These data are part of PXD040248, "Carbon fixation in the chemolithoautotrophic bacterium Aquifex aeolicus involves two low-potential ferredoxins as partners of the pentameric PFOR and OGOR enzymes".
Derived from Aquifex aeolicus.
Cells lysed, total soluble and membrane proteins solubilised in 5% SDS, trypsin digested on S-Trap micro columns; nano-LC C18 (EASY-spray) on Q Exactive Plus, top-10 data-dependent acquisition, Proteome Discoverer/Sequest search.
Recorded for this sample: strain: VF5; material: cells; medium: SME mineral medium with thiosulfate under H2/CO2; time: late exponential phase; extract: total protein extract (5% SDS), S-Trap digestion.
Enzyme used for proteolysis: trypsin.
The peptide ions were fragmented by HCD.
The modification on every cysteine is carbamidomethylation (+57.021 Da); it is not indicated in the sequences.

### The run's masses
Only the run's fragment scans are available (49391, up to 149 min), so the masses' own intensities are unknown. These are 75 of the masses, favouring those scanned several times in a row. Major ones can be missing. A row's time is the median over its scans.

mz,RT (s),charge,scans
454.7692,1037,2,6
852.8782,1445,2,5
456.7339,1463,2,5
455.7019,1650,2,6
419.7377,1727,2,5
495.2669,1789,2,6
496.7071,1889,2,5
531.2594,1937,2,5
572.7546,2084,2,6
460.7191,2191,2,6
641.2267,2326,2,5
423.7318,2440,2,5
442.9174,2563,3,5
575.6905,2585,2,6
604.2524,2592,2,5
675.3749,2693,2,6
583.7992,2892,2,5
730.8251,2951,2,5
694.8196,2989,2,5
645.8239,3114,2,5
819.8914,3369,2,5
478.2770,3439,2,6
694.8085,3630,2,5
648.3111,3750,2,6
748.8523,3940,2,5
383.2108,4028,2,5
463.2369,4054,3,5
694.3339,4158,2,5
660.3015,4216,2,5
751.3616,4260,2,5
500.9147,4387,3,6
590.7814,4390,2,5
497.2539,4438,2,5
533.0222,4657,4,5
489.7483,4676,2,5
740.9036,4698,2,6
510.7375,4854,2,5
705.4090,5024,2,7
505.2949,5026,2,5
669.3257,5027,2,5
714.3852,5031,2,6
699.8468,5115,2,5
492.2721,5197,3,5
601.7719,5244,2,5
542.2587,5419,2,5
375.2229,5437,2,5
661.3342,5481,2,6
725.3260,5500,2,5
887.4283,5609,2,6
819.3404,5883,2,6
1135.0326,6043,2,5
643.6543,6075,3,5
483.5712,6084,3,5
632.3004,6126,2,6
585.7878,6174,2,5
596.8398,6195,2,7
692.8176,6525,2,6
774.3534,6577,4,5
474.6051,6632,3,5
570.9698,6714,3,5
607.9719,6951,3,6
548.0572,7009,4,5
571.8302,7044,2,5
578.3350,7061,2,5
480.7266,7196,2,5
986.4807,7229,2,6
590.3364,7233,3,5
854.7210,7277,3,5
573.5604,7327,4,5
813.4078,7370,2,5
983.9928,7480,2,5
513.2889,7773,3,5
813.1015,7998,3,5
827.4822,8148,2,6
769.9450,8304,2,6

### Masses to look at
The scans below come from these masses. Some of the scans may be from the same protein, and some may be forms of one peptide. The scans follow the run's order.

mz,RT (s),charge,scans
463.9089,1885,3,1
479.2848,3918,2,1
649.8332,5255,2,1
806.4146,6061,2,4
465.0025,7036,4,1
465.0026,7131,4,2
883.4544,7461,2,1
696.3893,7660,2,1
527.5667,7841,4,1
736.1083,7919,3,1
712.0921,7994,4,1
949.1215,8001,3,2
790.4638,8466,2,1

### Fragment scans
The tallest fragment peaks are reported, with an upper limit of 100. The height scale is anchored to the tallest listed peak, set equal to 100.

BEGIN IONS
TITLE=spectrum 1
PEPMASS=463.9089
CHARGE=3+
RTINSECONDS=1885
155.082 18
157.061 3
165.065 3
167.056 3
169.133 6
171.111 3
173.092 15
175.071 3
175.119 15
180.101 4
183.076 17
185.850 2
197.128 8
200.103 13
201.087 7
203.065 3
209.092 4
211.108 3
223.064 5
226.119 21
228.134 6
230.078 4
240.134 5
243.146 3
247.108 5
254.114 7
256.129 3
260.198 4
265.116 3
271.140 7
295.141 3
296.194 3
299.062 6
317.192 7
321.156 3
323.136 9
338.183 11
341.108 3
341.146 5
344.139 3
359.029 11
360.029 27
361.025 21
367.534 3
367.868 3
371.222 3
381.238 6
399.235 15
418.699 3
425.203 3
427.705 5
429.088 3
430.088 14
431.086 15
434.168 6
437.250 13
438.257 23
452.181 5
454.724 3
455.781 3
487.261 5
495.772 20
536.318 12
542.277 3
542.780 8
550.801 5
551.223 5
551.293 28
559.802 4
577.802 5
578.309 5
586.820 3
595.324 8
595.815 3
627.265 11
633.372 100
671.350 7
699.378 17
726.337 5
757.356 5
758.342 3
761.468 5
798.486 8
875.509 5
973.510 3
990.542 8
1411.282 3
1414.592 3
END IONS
Fragment annotation: no ion series assigned
Sequence: no confident match

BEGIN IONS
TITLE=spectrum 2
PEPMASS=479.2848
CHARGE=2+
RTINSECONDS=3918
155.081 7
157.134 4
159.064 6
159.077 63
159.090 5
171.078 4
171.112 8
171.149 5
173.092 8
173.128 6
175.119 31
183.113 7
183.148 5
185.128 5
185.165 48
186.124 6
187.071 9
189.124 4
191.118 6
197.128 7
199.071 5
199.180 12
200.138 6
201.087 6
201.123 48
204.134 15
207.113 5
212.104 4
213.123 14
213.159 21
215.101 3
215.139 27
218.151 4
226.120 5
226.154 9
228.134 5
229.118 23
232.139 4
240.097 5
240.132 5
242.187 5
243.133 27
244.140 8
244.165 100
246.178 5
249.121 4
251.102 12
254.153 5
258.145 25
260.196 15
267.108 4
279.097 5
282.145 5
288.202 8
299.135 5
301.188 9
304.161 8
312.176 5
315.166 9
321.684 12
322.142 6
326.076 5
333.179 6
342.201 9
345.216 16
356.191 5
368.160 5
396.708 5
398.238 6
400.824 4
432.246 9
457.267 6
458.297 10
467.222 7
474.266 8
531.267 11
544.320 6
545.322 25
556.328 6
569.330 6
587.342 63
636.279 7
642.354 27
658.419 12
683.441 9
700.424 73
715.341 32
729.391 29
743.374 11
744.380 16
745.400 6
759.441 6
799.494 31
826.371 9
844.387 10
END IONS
Fragment annotation:
m/z 159.077: b2
m/z 226.154: y2-H2O
m/z 240.132: b3-H2O
m/z 244.165: y2
m/z 258.145: b3
m/z 342.201: y6-NH3++
m/z 345.216: y3
m/z 457.267: internal IEIT
m/z 458.297: y4
m/z 569.330: y5-H2O
m/z 587.342: y5
m/z 700.424: y6
m/z 799.494: y7
Sequence: SAVIEITPK
Probability: 99%

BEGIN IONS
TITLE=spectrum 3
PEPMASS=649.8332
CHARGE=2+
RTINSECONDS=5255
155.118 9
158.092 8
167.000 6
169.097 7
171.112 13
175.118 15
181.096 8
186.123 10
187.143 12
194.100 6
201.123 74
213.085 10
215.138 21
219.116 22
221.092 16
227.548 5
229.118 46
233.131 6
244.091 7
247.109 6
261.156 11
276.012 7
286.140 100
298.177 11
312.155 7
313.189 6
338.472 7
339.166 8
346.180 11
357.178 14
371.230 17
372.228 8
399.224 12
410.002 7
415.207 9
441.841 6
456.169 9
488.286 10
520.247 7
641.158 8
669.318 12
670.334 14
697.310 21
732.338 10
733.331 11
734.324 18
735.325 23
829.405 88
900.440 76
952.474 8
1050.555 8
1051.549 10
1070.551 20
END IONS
Fragment annotation:
m/z 169.097: internal AP
m/z 171.112: internal LG
m/z 201.123: a2
m/z 213.085: internal PD
m/z 229.118: b2
m/z 244.091: internal EN
m/z 261.156: y2
m/z 286.140: b3
m/z 339.166: internal ENL-H2O
m/z 357.178: internal ENL
m/z 371.230: a4
m/z 399.224: b4
m/z 415.207: y7++
m/z 456.169: internal PDEN
m/z 488.286: y4
m/z 829.405: y7
m/z 900.440: y8
m/z 1070.551: y10
Sequence: DLGIAPDENLNK
Probability: 99%

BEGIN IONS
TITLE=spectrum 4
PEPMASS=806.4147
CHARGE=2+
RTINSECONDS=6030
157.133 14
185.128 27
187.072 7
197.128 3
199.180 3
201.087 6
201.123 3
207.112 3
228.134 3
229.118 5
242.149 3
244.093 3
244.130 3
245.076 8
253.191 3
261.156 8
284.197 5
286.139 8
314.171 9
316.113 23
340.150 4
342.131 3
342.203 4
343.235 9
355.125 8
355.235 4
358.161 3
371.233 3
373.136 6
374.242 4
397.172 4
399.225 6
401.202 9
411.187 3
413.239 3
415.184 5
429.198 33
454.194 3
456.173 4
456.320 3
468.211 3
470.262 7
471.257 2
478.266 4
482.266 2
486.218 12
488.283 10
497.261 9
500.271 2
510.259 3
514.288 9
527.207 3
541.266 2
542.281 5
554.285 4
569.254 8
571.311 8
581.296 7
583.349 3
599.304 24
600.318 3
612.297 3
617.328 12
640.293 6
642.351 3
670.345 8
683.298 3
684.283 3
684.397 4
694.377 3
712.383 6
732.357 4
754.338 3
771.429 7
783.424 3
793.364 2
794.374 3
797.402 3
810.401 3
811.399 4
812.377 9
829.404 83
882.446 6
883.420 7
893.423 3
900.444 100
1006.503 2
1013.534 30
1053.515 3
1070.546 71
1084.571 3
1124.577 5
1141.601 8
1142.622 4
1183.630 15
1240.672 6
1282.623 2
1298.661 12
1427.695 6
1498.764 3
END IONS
Relative to scan 3, the neutral mass is about 313.16 Da heavier. Recurring here: that scan's y2, y4, y7, y8 and y10. Moved by the same mass: that scan's b2 to 542.281 (b5 here), b3 to 599.304 (b6 here), b4 to 712.383 (b7 here).
Fragment annotation:
m/z 157.133: a2
m/z 185.128: b2
m/z 201.087: internal AE
m/z 201.123: internal DL-CO
m/z 228.134: internal NL
m/z 229.118: internal DL
m/z 242.149: internal GIA
m/z 244.130: y2-NH3
m/z 245.076: internal ED
m/z 261.156: y2
m/z 284.197: internal LGI
m/z 286.139: internal DLG
m/z 314.171: b3
m/z 316.113: internal AED
m/z 340.150: internal EDL-H2O
m/z 342.131: internal PDE
m/z 355.235: internal LGIA
m/z 358.161: internal EDL
m/z 374.242: y3
m/z 399.225: internal DLGI
m/z 401.202: a4
m/z 411.187: b4-H2O
m/z 415.184: internal EDLG
m/z 429.198: b4
m/z 456.173: internal PDEN
m/z 471.257: y4-NH3
m/z 488.283: y4
m/z 514.288: a5
m/z 542.281: b5
m/z 569.254: internal PDENL
m/z 571.311: a6
m/z 581.296: b6-H2O
m/z 599.304: b6
m/z 617.328: y5
m/z 683.298: internal PDENLN
m/z 684.397: a7
m/z 694.377: b7-H2O
m/z 712.383: b7
m/z 732.357: y6
m/z 783.424: b8
m/z 797.402: precursor-H2O++
m/z 811.399: y7-H2O
m/z 812.377: y7-NH3
m/z 829.404: y7
m/z 883.420: y8-NH3
m/z 900.444: y8
m/z 1013.534: y9
m/z 1053.515: y10-NH3
m/z 1070.546: y10
m/z 1183.630: y11
m/z 1298.661: y12
m/z 1427.695: y13
Sequence: IAEDLGIAPDENLNK
Probability: 99%
Looks chimeric with: EGGEVQIEGEELPVK, 2+, precursor 806.91. Ions: b2 187.072, b3 244.093, y3 343.235, b4 373.136, y4 456.320, y7 771.429, y11 1240.672

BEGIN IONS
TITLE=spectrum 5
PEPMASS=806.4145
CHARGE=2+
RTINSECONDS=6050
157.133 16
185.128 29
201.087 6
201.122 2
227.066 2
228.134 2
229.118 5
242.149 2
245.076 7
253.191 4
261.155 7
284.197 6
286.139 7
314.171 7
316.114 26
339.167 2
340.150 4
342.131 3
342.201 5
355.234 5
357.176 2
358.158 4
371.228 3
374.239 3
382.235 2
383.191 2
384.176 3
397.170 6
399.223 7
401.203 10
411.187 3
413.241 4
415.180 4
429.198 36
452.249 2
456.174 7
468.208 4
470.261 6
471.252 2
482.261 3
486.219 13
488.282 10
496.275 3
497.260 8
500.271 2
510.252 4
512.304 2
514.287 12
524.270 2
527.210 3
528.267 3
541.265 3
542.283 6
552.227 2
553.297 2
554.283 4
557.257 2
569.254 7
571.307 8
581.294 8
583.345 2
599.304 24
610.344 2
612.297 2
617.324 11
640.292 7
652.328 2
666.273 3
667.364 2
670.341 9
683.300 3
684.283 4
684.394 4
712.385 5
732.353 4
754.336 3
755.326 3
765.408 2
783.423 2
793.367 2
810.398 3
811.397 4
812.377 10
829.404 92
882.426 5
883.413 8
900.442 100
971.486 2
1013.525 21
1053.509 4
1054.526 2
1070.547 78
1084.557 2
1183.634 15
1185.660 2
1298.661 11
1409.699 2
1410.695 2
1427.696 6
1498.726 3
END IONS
Same precursor as scan 4 and at about the same time. The peaks in common include scan 4's y6, y7, y8, y9, y10, y11, y12 and y13.
Fragment annotation:
m/z 157.133: a2
m/z 185.128: b2
m/z 201.087: internal AE
m/z 201.122: internal DL-CO
m/z 227.066: internal ED-H2O
m/z 228.134: internal NL
m/z 229.118: internal DL
m/z 242.149: internal GIA
m/z 245.076: internal ED
m/z 261.155: y2
m/z 284.197: internal LGI
m/z 286.139: internal DLG
m/z 314.171: b3
m/z 316.114: internal AED
m/z 339.167: internal ENL-H2O
m/z 340.150: internal EDL-H2O
m/z 342.131: internal PDE
m/z 355.234: internal LGIA
m/z 357.176: internal ENL
m/z 358.158: internal EDL
m/z 374.239: y3
m/z 399.223: internal DLGI
m/z 401.203: a4
m/z 411.187: b4-H2O
m/z 415.180: internal EDLG
m/z 429.198: b4
m/z 456.174: internal PDEN
m/z 471.252: y4-NH3
m/z 488.282: y4
m/z 514.287: a5
m/z 524.270: b5-H2O
m/z 542.283: b5
m/z 569.254: internal PDENL
m/z 571.307: a6
m/z 581.294: b6-H2O
m/z 599.304: b6
m/z 617.324: y5
m/z 683.300: internal PDENLN
m/z 684.394: a7
m/z 712.385: b7
m/z 732.353: y6
m/z 765.408: b8-H2O
m/z 783.423: b8
m/z 811.397: y7-H2O
m/z 812.377: y7-NH3
m/z 829.404: y7
m/z 882.426: y8-H2O
m/z 883.413: y8-NH3
m/z 900.442: y8
m/z 1013.525: y9
m/z 1053.509: y10-NH3
m/z 1070.547: y10
m/z 1183.634: y11
m/z 1298.661: y12
m/z 1409.699: y13-H2O
m/z 1410.695: y13-H2O isotope
m/z 1427.696: y13
m/z 1498.726: y14
Sequence: IAEDLGIAPDENLNK
Probability: 99%

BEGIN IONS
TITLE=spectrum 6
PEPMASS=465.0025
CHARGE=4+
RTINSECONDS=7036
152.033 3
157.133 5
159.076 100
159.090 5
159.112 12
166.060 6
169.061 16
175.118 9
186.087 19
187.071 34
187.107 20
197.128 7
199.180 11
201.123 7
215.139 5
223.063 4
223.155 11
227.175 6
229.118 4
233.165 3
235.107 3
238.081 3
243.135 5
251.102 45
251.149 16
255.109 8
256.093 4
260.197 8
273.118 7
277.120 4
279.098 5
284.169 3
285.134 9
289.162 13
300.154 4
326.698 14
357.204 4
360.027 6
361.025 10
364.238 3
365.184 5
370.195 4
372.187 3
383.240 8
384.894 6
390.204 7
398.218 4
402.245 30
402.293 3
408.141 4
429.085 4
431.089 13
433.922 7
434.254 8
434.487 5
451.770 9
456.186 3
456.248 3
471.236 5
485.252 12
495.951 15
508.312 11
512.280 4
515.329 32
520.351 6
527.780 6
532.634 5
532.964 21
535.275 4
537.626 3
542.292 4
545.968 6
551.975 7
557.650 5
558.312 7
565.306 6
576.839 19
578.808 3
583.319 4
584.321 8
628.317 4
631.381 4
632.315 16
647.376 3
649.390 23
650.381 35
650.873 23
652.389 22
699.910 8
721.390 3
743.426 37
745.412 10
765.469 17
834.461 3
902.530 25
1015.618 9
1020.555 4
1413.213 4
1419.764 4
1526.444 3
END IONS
Fragment annotation:
m/z 159.076: a2
m/z 159.112: internal SV-CO
m/z 169.061: b2-H2O
m/z 175.118: y1
m/z 186.087: internal GQ
m/z 187.071: b2
m/z 187.107: internal SV
m/z 199.180: internal LI-CO
m/z 223.155: internal HL-CO
m/z 227.175: internal LI
m/z 251.149: internal HL
m/z 255.109: internal GQS-H2O
m/z 273.118: internal GQS
m/z 285.134: internal FH
m/z 289.162: y3
m/z 326.698: y6++
m/z 372.187: internal GQSV
m/z 383.240: y7++
m/z 384.894: y10+++
m/z 398.218: internal FHL
m/z 402.245: y4
m/z 433.922: y11+++
m/z 434.254: y11+++ isotope
m/z 451.770: y8++
m/z 471.236: internal SVFH
m/z 495.951: y13+++
m/z 508.312: y9++
m/z 515.329: y5
m/z 535.275: internal FHLH
m/z 557.650: y15+++
m/z 576.839: y10++
m/z 650.381: y11++
m/z 652.389: y6
m/z 699.910: y12++
m/z 743.426: y13++
m/z 765.469: y7
m/z 902.530: y8
m/z 1015.618: y9
Sequence: DAGQSVFHLHLHLIGGR
Probability: 99%

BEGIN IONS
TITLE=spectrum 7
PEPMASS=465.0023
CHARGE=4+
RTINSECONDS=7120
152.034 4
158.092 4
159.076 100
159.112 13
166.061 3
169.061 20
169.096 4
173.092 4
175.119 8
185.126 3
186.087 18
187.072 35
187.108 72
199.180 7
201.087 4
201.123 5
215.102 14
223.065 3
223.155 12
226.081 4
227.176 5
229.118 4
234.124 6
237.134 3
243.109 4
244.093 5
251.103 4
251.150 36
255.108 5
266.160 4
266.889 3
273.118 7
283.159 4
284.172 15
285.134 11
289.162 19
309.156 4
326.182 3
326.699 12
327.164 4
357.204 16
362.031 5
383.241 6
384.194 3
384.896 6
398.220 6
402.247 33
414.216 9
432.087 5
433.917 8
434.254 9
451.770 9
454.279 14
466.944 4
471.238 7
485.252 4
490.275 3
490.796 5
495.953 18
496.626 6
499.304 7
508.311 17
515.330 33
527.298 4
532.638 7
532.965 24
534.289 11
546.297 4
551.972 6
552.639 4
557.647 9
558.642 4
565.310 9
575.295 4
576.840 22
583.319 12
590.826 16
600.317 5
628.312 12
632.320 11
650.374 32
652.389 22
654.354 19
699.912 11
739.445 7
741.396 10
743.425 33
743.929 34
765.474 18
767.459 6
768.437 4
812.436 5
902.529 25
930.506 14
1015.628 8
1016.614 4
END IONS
The same precursor as scan 6. Recurring here: scan 6's y10++, y10+++, y11++, y11+++, y12++, y13++, y13+++ and y15+++.
Fragment annotation:
m/z 158.092: y1-NH3
m/z 159.076: a2
m/z 159.112: internal SV-CO
m/z 169.061: b2-H2O
m/z 169.096: internal SV-H2O
m/z 175.119: y1
m/z 186.087: internal GQ
m/z 187.072: b2
m/z 187.108: internal SV
m/z 199.180: internal LI-CO
m/z 223.155: internal HL-CO
m/z 226.081: b3-H2O
m/z 227.176: internal LI
m/z 244.093: b3
m/z 251.150: internal HL
m/z 255.108: internal GQS-H2O
m/z 273.118: internal GQS
m/z 285.134: internal FH
m/z 289.162: y3
m/z 326.699: y6++
m/z 383.241: y7++
m/z 384.896: y10+++
m/z 398.220: internal FHL
m/z 402.247: y4
m/z 433.917: y11+++
m/z 434.254: y11+++ isotope
m/z 451.770: y8++
m/z 466.944: y12+++
m/z 471.238: internal SVFH
m/z 495.953: y13+++
m/z 508.311: y9++
m/z 515.330: y5
m/z 557.647: y15+++
m/z 576.840: y10++
m/z 650.374: y11++
m/z 652.389: y6
m/z 699.912: y12++
m/z 743.425: y13++
m/z 743.929: y13++ isotope
m/z 765.474: y7
m/z 902.529: y8
Sequence: DAGQSVFHLHLHLIGGR
Probability: 99%
Looks chimeric with: DVLHYIAEAVHK, 3+, precursor 465.59. Ions: b2 215.102, y2 284.172, y4 454.279, y5 583.319, b5 628.312, y6 654.354, b6 741.396, b7 812.436, y8 930.506

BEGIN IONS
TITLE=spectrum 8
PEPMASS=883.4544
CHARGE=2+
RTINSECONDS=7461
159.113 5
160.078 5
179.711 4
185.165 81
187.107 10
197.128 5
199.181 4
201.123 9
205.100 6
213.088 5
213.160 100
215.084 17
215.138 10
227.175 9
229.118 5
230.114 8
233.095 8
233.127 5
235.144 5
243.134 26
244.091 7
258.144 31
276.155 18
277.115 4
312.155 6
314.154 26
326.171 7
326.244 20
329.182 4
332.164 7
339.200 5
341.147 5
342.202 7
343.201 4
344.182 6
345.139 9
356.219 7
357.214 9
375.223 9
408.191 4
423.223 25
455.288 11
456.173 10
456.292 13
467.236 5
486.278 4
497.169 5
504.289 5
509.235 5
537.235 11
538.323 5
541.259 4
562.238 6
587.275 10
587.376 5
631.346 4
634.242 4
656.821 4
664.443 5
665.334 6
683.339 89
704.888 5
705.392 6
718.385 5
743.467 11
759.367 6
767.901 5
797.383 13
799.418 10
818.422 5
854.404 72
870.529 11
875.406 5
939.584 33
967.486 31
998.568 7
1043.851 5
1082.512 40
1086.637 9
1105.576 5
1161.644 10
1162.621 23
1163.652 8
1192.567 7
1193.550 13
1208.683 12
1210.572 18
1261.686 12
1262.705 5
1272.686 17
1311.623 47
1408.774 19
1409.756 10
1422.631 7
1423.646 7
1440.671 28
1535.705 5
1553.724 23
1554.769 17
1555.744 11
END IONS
Fragment annotation:
m/z 185.165: a2
m/z 199.181: internal IL-CO
m/z 201.123: internal DI-CO
m/z 213.160: b2
m/z 215.138: internal LE-CO
m/z 227.175: internal IL
m/z 229.118: internal DI
m/z 230.114: internal TQ
m/z 243.134: internal LE
m/z 244.091: internal QD
m/z 258.144: y2-H2O
m/z 276.155: y2
m/z 326.171: internal LET-H2O
m/z 326.244: b3
m/z 344.182: internal LET
m/z 345.139: internal TQD
m/z 356.219: internal ILE
m/z 408.191: internal PYF
m/z 423.223: y3
m/z 455.288: b4
m/z 537.235: internal PYFE
m/z 538.323: b5-H2O
m/z 665.334: y5-H2O
m/z 683.339: y5
m/z 797.383: y6
m/z 799.418: b7
m/z 854.404: y7
m/z 967.486: y8
m/z 1082.512: y9
m/z 1192.567: y10-H2O
m/z 1193.550: y10-NH3
m/z 1210.572: y10
m/z 1311.623: y11
m/z 1423.646: y12-NH3
m/z 1440.671: y12
Sequence: VILETQDIGNPYFEK
Probability: 99%
Looks chimeric with: MTVYGEM[Oxidation]PVGVLVVEK, 2+, precursor 883.95. Ions: b2 233.095, b3 332.164, y3 375.223, y5 587.376, y7 743.467, y9 939.584, y12 1272.686

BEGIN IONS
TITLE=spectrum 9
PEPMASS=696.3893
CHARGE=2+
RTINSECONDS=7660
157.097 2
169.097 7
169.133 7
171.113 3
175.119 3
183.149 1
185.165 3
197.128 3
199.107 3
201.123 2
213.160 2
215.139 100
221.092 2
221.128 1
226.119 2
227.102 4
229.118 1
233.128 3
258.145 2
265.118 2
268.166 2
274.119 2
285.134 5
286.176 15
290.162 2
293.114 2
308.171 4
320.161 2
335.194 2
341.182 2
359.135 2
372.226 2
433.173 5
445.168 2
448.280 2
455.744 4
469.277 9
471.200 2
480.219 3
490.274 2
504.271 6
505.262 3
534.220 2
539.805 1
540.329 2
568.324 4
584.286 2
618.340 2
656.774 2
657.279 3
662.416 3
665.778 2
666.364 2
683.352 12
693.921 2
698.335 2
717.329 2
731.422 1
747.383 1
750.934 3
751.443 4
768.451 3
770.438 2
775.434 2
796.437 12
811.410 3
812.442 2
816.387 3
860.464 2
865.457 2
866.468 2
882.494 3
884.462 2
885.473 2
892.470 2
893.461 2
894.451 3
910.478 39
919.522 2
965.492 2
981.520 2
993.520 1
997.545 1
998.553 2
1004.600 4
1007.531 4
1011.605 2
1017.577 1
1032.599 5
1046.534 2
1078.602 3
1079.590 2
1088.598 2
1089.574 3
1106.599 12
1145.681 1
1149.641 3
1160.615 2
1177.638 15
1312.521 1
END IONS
Fragment annotation:
m/z 169.097: internal AP
m/z 171.113: internal VA
m/z 185.165: a2
m/z 197.128: y2-H2O
m/z 201.123: internal DI-CO
m/z 213.160: b2
m/z 215.139: y2
m/z 229.118: internal DI
m/z 268.166: y3-H2O
m/z 285.134: internal FH
m/z 286.176: y3
m/z 455.744: b8++
m/z 471.200: internal AFHD
m/z 480.219: internal HDIN
m/z 504.271: b9++
m/z 540.329: a5
m/z 568.324: b5
m/z 683.352: b6
m/z 796.437: b7
m/z 892.470: b8-H2O
m/z 910.478: b8
m/z 1007.531: b9
m/z 1078.602: a10
m/z 1088.598: b10-H2O
m/z 1089.574: b10-NH3
m/z 1106.599: b10
m/z 1149.641: a11
m/z 1160.615: b11-NH3
m/z 1177.638: b11
Sequence: VLAFHDINPVAPV
Probability: 99%

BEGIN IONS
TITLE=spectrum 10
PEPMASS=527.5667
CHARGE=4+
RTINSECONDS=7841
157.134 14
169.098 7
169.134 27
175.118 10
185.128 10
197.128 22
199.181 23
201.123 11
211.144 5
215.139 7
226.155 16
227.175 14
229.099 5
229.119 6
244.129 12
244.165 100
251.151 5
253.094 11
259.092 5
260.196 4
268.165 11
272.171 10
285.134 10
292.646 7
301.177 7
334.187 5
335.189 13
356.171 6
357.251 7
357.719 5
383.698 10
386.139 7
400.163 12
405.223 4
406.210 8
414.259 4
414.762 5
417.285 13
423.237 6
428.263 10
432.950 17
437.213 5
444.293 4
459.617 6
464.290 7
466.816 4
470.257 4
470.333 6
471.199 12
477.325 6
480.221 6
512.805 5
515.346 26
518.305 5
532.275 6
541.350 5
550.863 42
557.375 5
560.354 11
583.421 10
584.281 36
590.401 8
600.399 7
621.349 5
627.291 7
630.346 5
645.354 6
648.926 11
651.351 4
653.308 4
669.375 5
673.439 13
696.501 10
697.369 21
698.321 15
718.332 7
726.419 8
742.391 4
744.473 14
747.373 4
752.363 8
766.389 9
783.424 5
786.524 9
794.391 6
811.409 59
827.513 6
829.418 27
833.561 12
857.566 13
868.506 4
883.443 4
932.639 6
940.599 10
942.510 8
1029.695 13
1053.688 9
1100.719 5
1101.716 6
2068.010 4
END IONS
Fragment annotation:
m/z 157.134: a2
m/z 169.098: internal AP
m/z 169.134: internal PV-CO
m/z 185.128: b2
m/z 197.128: internal PV
m/z 199.181: internal IL-CO
m/z 201.123: internal DI-CO
m/z 211.144: internal IP
m/z 226.155: y2-H2O
m/z 227.175: internal IL
m/z 229.119: internal DI
m/z 244.165: y2
m/z 251.151: internal HI
m/z 253.094: internal HD
m/z 268.165: internal PVA
m/z 285.134: internal FH
m/z 292.646: b5++
m/z 334.187: internal PVH
m/z 356.171: internal AFH
m/z 357.251: y3
m/z 400.163: internal FHD
m/z 405.223: internal APVH
m/z 406.210: b7++
m/z 417.285: y7++
m/z 432.950: y12+++
m/z 464.290: internal PVAPV
m/z 466.816: y8++
m/z 470.333: y4
m/z 471.199: internal AFHD
m/z 480.221: internal HDIN
m/z 515.346: y9++
m/z 550.863: y10++
m/z 560.354: internal PVHIL
m/z 583.421: y5
m/z 584.281: b5
m/z 600.399: y11++
m/z 648.926: y12++
m/z 669.375: a6
m/z 673.439: internal PVHILI
m/z 696.501: y6
m/z 697.369: b6
m/z 794.391: b7-NH3
m/z 811.409: b7
m/z 833.561: y7
m/z 932.639: y8
m/z 1029.695: y9
m/z 1100.719: y10
m/z 1101.716: y10 isotope
Sequence: LAFHDINPVAPVHILIIPK
Probability: 99%

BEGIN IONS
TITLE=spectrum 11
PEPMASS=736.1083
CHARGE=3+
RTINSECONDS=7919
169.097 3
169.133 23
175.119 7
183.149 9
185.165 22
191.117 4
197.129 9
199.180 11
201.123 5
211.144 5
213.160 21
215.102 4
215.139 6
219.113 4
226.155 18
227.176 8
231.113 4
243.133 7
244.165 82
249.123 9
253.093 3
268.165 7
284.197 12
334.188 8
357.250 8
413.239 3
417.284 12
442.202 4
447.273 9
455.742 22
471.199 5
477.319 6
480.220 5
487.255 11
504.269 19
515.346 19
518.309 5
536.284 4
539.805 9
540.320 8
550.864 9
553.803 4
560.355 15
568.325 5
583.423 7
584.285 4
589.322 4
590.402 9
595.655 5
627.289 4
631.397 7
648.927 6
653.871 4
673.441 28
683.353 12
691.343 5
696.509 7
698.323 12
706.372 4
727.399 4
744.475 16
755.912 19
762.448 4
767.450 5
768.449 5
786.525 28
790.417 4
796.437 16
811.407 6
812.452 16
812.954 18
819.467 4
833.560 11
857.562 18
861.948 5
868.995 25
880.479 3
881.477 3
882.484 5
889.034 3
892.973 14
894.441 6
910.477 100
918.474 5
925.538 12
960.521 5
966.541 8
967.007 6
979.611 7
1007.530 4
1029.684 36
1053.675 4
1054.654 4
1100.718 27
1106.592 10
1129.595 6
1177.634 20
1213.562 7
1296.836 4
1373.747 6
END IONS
Compared with scan 10, this peptide measures about 99.07 Da heavier. Recurring here: that scan's y5, y7, y7++, y9, y9++, y10, y10++ and y12++. Shifted by that mass, divided by the ion's charge: scan 10's b2 to 284.197 (b3 here), b5 to 683.353 (b6 here), b6 to 796.437 (b7 here), b7 to 910.477 (b8 here), b7++ to 455.742 (b8++ here).
Fragment annotation:
m/z 169.097: internal AP
m/z 169.133: internal PV-CO
m/z 183.149: internal IP-CO
m/z 185.165: a2
m/z 191.117: internal AF-CO
m/z 197.129: internal PV
m/z 199.180: internal IL-CO
m/z 211.144: internal IP
m/z 213.160: b2
m/z 219.113: internal AF
m/z 226.155: y2-H2O
m/z 227.176: internal IL
m/z 244.165: y2
m/z 253.093: internal HD
m/z 268.165: internal PVA
m/z 284.197: b3
m/z 334.188: internal PVH
m/z 357.250: y3
m/z 417.284: y7++
m/z 447.273: internal PVHI
m/z 455.742: b8++
m/z 471.199: internal AFHD
m/z 477.319: internal HILI
m/z 480.220: internal HDIN
m/z 504.269: b9++
m/z 515.346: y9++
m/z 550.864: y10++
m/z 553.803: b10++
m/z 560.355: internal PVHIL
m/z 568.325: b5
m/z 583.423: y5
m/z 589.322: b11++
m/z 648.927: y12++
m/z 673.441: internal PVHILI
m/z 683.353: b6
m/z 755.912: b14++
m/z 796.437: b7
m/z 812.452: b15++
m/z 812.954: b15++ isotope
m/z 833.560: y7
m/z 868.995: b16++
m/z 882.484: a8
m/z 910.477: b8
m/z 925.538: b17++
m/z 1007.530: b9
m/z 1029.684: y9
m/z 1100.718: y10
m/z 1106.592: b10
m/z 1177.634: b11
m/z 1296.836: y12
m/z 1373.747: b13
Sequence: VLAFHDINPVAPVHILIIPK
Probability: 99%

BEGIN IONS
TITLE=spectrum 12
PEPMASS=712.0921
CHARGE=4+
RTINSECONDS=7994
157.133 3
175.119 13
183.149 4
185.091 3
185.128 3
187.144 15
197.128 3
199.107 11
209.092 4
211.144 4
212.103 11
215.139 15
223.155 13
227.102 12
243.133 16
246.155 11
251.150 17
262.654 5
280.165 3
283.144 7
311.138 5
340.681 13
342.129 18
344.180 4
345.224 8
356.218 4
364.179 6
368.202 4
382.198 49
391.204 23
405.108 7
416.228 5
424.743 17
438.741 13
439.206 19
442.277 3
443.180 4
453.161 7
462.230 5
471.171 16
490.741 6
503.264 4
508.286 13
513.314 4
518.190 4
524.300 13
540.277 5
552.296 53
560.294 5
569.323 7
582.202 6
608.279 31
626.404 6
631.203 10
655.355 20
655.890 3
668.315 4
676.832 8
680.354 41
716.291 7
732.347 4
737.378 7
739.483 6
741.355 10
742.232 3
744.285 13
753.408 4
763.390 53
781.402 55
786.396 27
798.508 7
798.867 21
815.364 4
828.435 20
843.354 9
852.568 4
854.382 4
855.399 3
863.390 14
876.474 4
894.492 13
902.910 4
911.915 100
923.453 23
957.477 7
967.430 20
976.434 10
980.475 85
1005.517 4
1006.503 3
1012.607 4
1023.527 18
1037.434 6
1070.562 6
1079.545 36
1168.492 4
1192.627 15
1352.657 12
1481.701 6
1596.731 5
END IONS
Fragment annotation:
m/z 175.119: y1
m/z 187.144: internal TL-CO
m/z 197.128: internal TL-H2O
m/z 199.107: internal EP-CO
m/z 209.092: internal EP-H2O
m/z 215.139: internal TL
m/z 223.155: a2
m/z 227.102: internal EP
m/z 243.133: internal LE
m/z 246.155: y2
m/z 251.150: b2
m/z 283.144: internal FY-CO
m/z 311.138: internal FY
m/z 340.681: b6++
m/z 342.129: internal PED
m/z 344.180: internal TLE
m/z 345.224: y3
m/z 364.179: b3-H2O
m/z 382.198: b7-H2O++
m/z 391.204: b7++
m/z 405.108: internal DEC
m/z 438.741: b8-H2O++
m/z 462.230: y7++
m/z 471.171: internal EPED
m/z 490.741: y8++
m/z 503.264: b9-H2O++
m/z 508.286: y4
m/z 518.190: internal DECL
m/z 524.300: a5
m/z 540.277: y9++
m/z 552.296: b5
m/z 608.279: y15+++
m/z 631.203: internal PEDEC
m/z 655.355: y5
m/z 668.315: y11-NH3++
m/z 676.832: y11++
m/z 680.354: b6
m/z 732.347: y12-H2O++
m/z 741.355: y12++
m/z 744.285: internal PEDECL
m/z 753.408: a7
m/z 763.390: b7-H2O
m/z 781.402: b7
m/z 786.396: y6
m/z 798.867: y13++
m/z 854.382: y14-H2O++
m/z 863.390: y14++
m/z 876.474: b8-H2O
m/z 894.492: b8
m/z 902.910: y15-H2O++
m/z 911.915: y15++
m/z 923.453: y7
m/z 967.430: y16-H2O++
m/z 976.434: y16++
m/z 980.475: y8
m/z 1005.517: b9-H2O
m/z 1006.503: b9-NH3
m/z 1023.527: b9
m/z 1079.545: y9
m/z 1192.627: y10
m/z 1352.657: y11
m/z 1481.701: y12
m/z 1596.731: y13
Sequence: HIMGIQTLEPEDECLVGHMFYVAR
Probability: 99%

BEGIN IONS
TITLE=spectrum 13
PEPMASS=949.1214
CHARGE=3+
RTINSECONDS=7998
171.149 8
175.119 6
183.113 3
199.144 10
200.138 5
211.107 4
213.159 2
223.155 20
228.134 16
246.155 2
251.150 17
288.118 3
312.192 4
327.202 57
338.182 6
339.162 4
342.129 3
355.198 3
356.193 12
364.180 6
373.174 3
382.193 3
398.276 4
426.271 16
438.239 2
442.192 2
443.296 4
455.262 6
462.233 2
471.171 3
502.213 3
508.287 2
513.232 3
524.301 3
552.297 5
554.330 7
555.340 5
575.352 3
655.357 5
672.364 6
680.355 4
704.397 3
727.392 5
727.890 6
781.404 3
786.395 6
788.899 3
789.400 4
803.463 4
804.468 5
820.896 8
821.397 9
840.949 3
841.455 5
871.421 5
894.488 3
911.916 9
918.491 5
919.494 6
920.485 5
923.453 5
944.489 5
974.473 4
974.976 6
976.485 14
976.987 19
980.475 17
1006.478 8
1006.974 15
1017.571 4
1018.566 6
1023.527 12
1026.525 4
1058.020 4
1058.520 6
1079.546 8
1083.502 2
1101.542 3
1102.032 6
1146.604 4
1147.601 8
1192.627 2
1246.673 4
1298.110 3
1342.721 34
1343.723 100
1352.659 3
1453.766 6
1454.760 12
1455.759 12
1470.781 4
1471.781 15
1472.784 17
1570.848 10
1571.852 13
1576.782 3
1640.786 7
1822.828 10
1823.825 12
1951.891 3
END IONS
Same neutral mass as scan 12, in a different charge state and at about the same time. Recurring here: scan 12's y6, y7, y7++, y8, y9, y10, y11 and y15++.
Fragment annotation:
m/z 175.119: y1
m/z 211.107: b4-H2O++
m/z 223.155: a2
m/z 246.155: y2
m/z 251.150: b2
m/z 342.129: internal PED
m/z 364.180: b3-H2O
m/z 382.193: b3
m/z 462.233: y7++
m/z 471.171: internal EPED
m/z 508.287: y4
m/z 524.301: a5
m/z 552.297: b5
m/z 655.357: y5
m/z 680.355: b6
m/z 781.404: b7
m/z 786.395: y6
m/z 894.488: b8
m/z 911.916: y15++
m/z 923.453: y7
m/z 980.475: y8
m/z 1023.527: b9
m/z 1079.546: y9
m/z 1083.502: y18++
m/z 1192.627: y10
m/z 1298.110: y22++
m/z 1352.659: y11
m/z 1822.828: y15
m/z 1823.825: y15 isotope
Sequence: HIMGIQTLEPEDECLVGHMFYVAR
Probability: 99%
Looks chimeric with: VVQVQPVEVDVESLVTR, 2+, precursor 948.52. Ions: b2 199.144, b3 327.202, b4 426.271, b5 554.330, y5 575.352, y6 704.397, y7 803.463, y8 918.491, y10 1146.604, y12 1342.721, y13 1470.781

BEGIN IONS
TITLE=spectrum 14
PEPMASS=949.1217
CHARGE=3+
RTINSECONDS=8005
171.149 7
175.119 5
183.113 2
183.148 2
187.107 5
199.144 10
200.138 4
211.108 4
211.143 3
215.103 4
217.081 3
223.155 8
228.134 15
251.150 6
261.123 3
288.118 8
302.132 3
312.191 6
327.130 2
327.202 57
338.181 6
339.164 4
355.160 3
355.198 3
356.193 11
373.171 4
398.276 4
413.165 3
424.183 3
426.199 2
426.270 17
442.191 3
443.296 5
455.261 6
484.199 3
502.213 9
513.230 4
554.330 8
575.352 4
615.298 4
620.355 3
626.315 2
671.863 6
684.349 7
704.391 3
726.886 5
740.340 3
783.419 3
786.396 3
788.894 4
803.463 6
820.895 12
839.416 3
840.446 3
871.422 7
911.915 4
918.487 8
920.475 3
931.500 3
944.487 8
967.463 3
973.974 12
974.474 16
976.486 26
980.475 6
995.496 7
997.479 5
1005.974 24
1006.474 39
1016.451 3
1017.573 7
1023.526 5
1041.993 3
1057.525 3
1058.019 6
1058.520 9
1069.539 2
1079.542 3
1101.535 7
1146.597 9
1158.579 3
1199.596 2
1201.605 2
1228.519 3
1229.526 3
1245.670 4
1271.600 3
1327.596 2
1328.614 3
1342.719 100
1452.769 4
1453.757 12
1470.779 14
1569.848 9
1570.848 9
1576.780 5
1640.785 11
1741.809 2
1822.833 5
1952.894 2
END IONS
Same precursor as scan 13 and at about the same time. Recurring here: scan 13's b2, b9, y1, y6, y8, y9, y15 and y15++.
Fragment annotation:
m/z 175.119: y1
m/z 223.155: a2
m/z 251.150: b2
m/z 786.396: y6
m/z 911.915: y15++
m/z 980.475: y8
m/z 1023.526: b9
m/z 1079.542: y9
m/z 1327.596: b23-NH3++
m/z 1822.833: y15
Sequence: HIMGIQTLEPEDECLVGHMFYVAR
Probability: 90%
Looks chimeric with: VVQVQPVEVDVESLVTR, 2+, precursor 948.52. Ions: b2 199.144, b3 327.202, b4 426.270, b5 554.330, y5 575.352, y6 704.391, y7 803.463, y8 918.487, y10 1146.597, y11 1245.670, y12 1342.719, y13 1470.779, y14 1569.848

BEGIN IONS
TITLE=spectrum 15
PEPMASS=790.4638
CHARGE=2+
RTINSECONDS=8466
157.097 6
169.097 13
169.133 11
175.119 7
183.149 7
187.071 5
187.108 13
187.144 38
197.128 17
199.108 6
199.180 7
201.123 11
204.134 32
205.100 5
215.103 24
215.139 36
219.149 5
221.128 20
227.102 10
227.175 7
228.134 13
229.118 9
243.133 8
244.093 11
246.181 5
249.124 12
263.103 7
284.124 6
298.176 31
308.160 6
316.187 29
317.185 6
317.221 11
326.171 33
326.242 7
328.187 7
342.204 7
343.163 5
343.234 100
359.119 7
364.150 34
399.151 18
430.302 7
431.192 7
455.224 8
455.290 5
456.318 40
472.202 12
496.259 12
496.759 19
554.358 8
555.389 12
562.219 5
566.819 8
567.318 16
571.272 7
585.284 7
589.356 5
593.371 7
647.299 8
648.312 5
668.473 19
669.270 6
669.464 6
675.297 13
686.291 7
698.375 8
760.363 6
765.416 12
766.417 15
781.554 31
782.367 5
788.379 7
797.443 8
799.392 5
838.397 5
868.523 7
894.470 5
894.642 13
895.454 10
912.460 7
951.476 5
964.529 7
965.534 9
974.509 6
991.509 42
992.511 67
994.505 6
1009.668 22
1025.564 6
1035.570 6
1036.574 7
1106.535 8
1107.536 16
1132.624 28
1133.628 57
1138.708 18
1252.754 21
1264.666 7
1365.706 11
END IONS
Fragment annotation:
m/z 187.108: a2
m/z 215.103: b2
m/z 246.181: y2
m/z 326.242: internal LLV
m/z 328.187: b3
m/z 342.204: internal DIL
m/z 343.163: internal DLN
m/z 343.234: y3
m/z 359.119: internal NED
m/z 455.290: internal DILL
m/z 456.318: y4
m/z 472.202: internal DLNE
m/z 555.389: y5
m/z 571.272: b5
m/z 668.473: y6
m/z 669.270: b6-NH3
m/z 686.291: b6
m/z 781.554: y7
m/z 782.367: b7-NH3
m/z 799.392: b7
m/z 894.642: y8
m/z 912.460: b8
m/z 1009.668: y9
m/z 1025.564: b9
m/z 1138.708: y10
m/z 1252.754: y11
Sequence: VDLNEDILLVIPVK
Probability: 90%

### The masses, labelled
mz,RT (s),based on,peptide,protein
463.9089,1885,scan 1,not assigned,-
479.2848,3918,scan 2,SAVIEITPK,OmpA-like domain-containing protein (O66568)
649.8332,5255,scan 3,DLGIAPDENLNK,aq_141
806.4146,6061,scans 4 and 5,IAEDLGIAPDENLNK,aq_141
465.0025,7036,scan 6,DAGQSVFHLHLHLIGGR,aq_141
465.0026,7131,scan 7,DAGQSVFHLHLHLIGGR,aq_141
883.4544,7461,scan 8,VILETQDIGNPYFEK,OmpA-like domain-containing protein (O66568)
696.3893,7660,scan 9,VLAFHDINPVAPV,aq_141
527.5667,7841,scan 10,LAFHDINPVAPVHILIIPK,aq_141
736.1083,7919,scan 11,VLAFHDINPVAPVHILIIPK,aq_141
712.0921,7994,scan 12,HIMGIQTLEPEDECLVGHMFYVAR,aq_141
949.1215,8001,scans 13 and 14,HIMGIQTLEPEDECLVGHMFYVAR,aq_141
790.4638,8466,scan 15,VDLNEDILLVIPVK,OmpA-like domain-containing protein (O66568)

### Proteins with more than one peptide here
- Scans 2, 8 and 15: 3 peptides of OmpA-like domain-containing protein (aq_182, O66568). These scans cover residues 70-92 and 139-153 of its 248 residues.
- Scans 3, 4, 5, 6, 7, 9, 10, 11, 12, 13 and 14: 7 peptides of Uncharacterized HIT-like protein aq_141 (aq_141, O66536). These scans cover residues 27-46, 48-71, 73-87 and 98-114 of its 121 residues.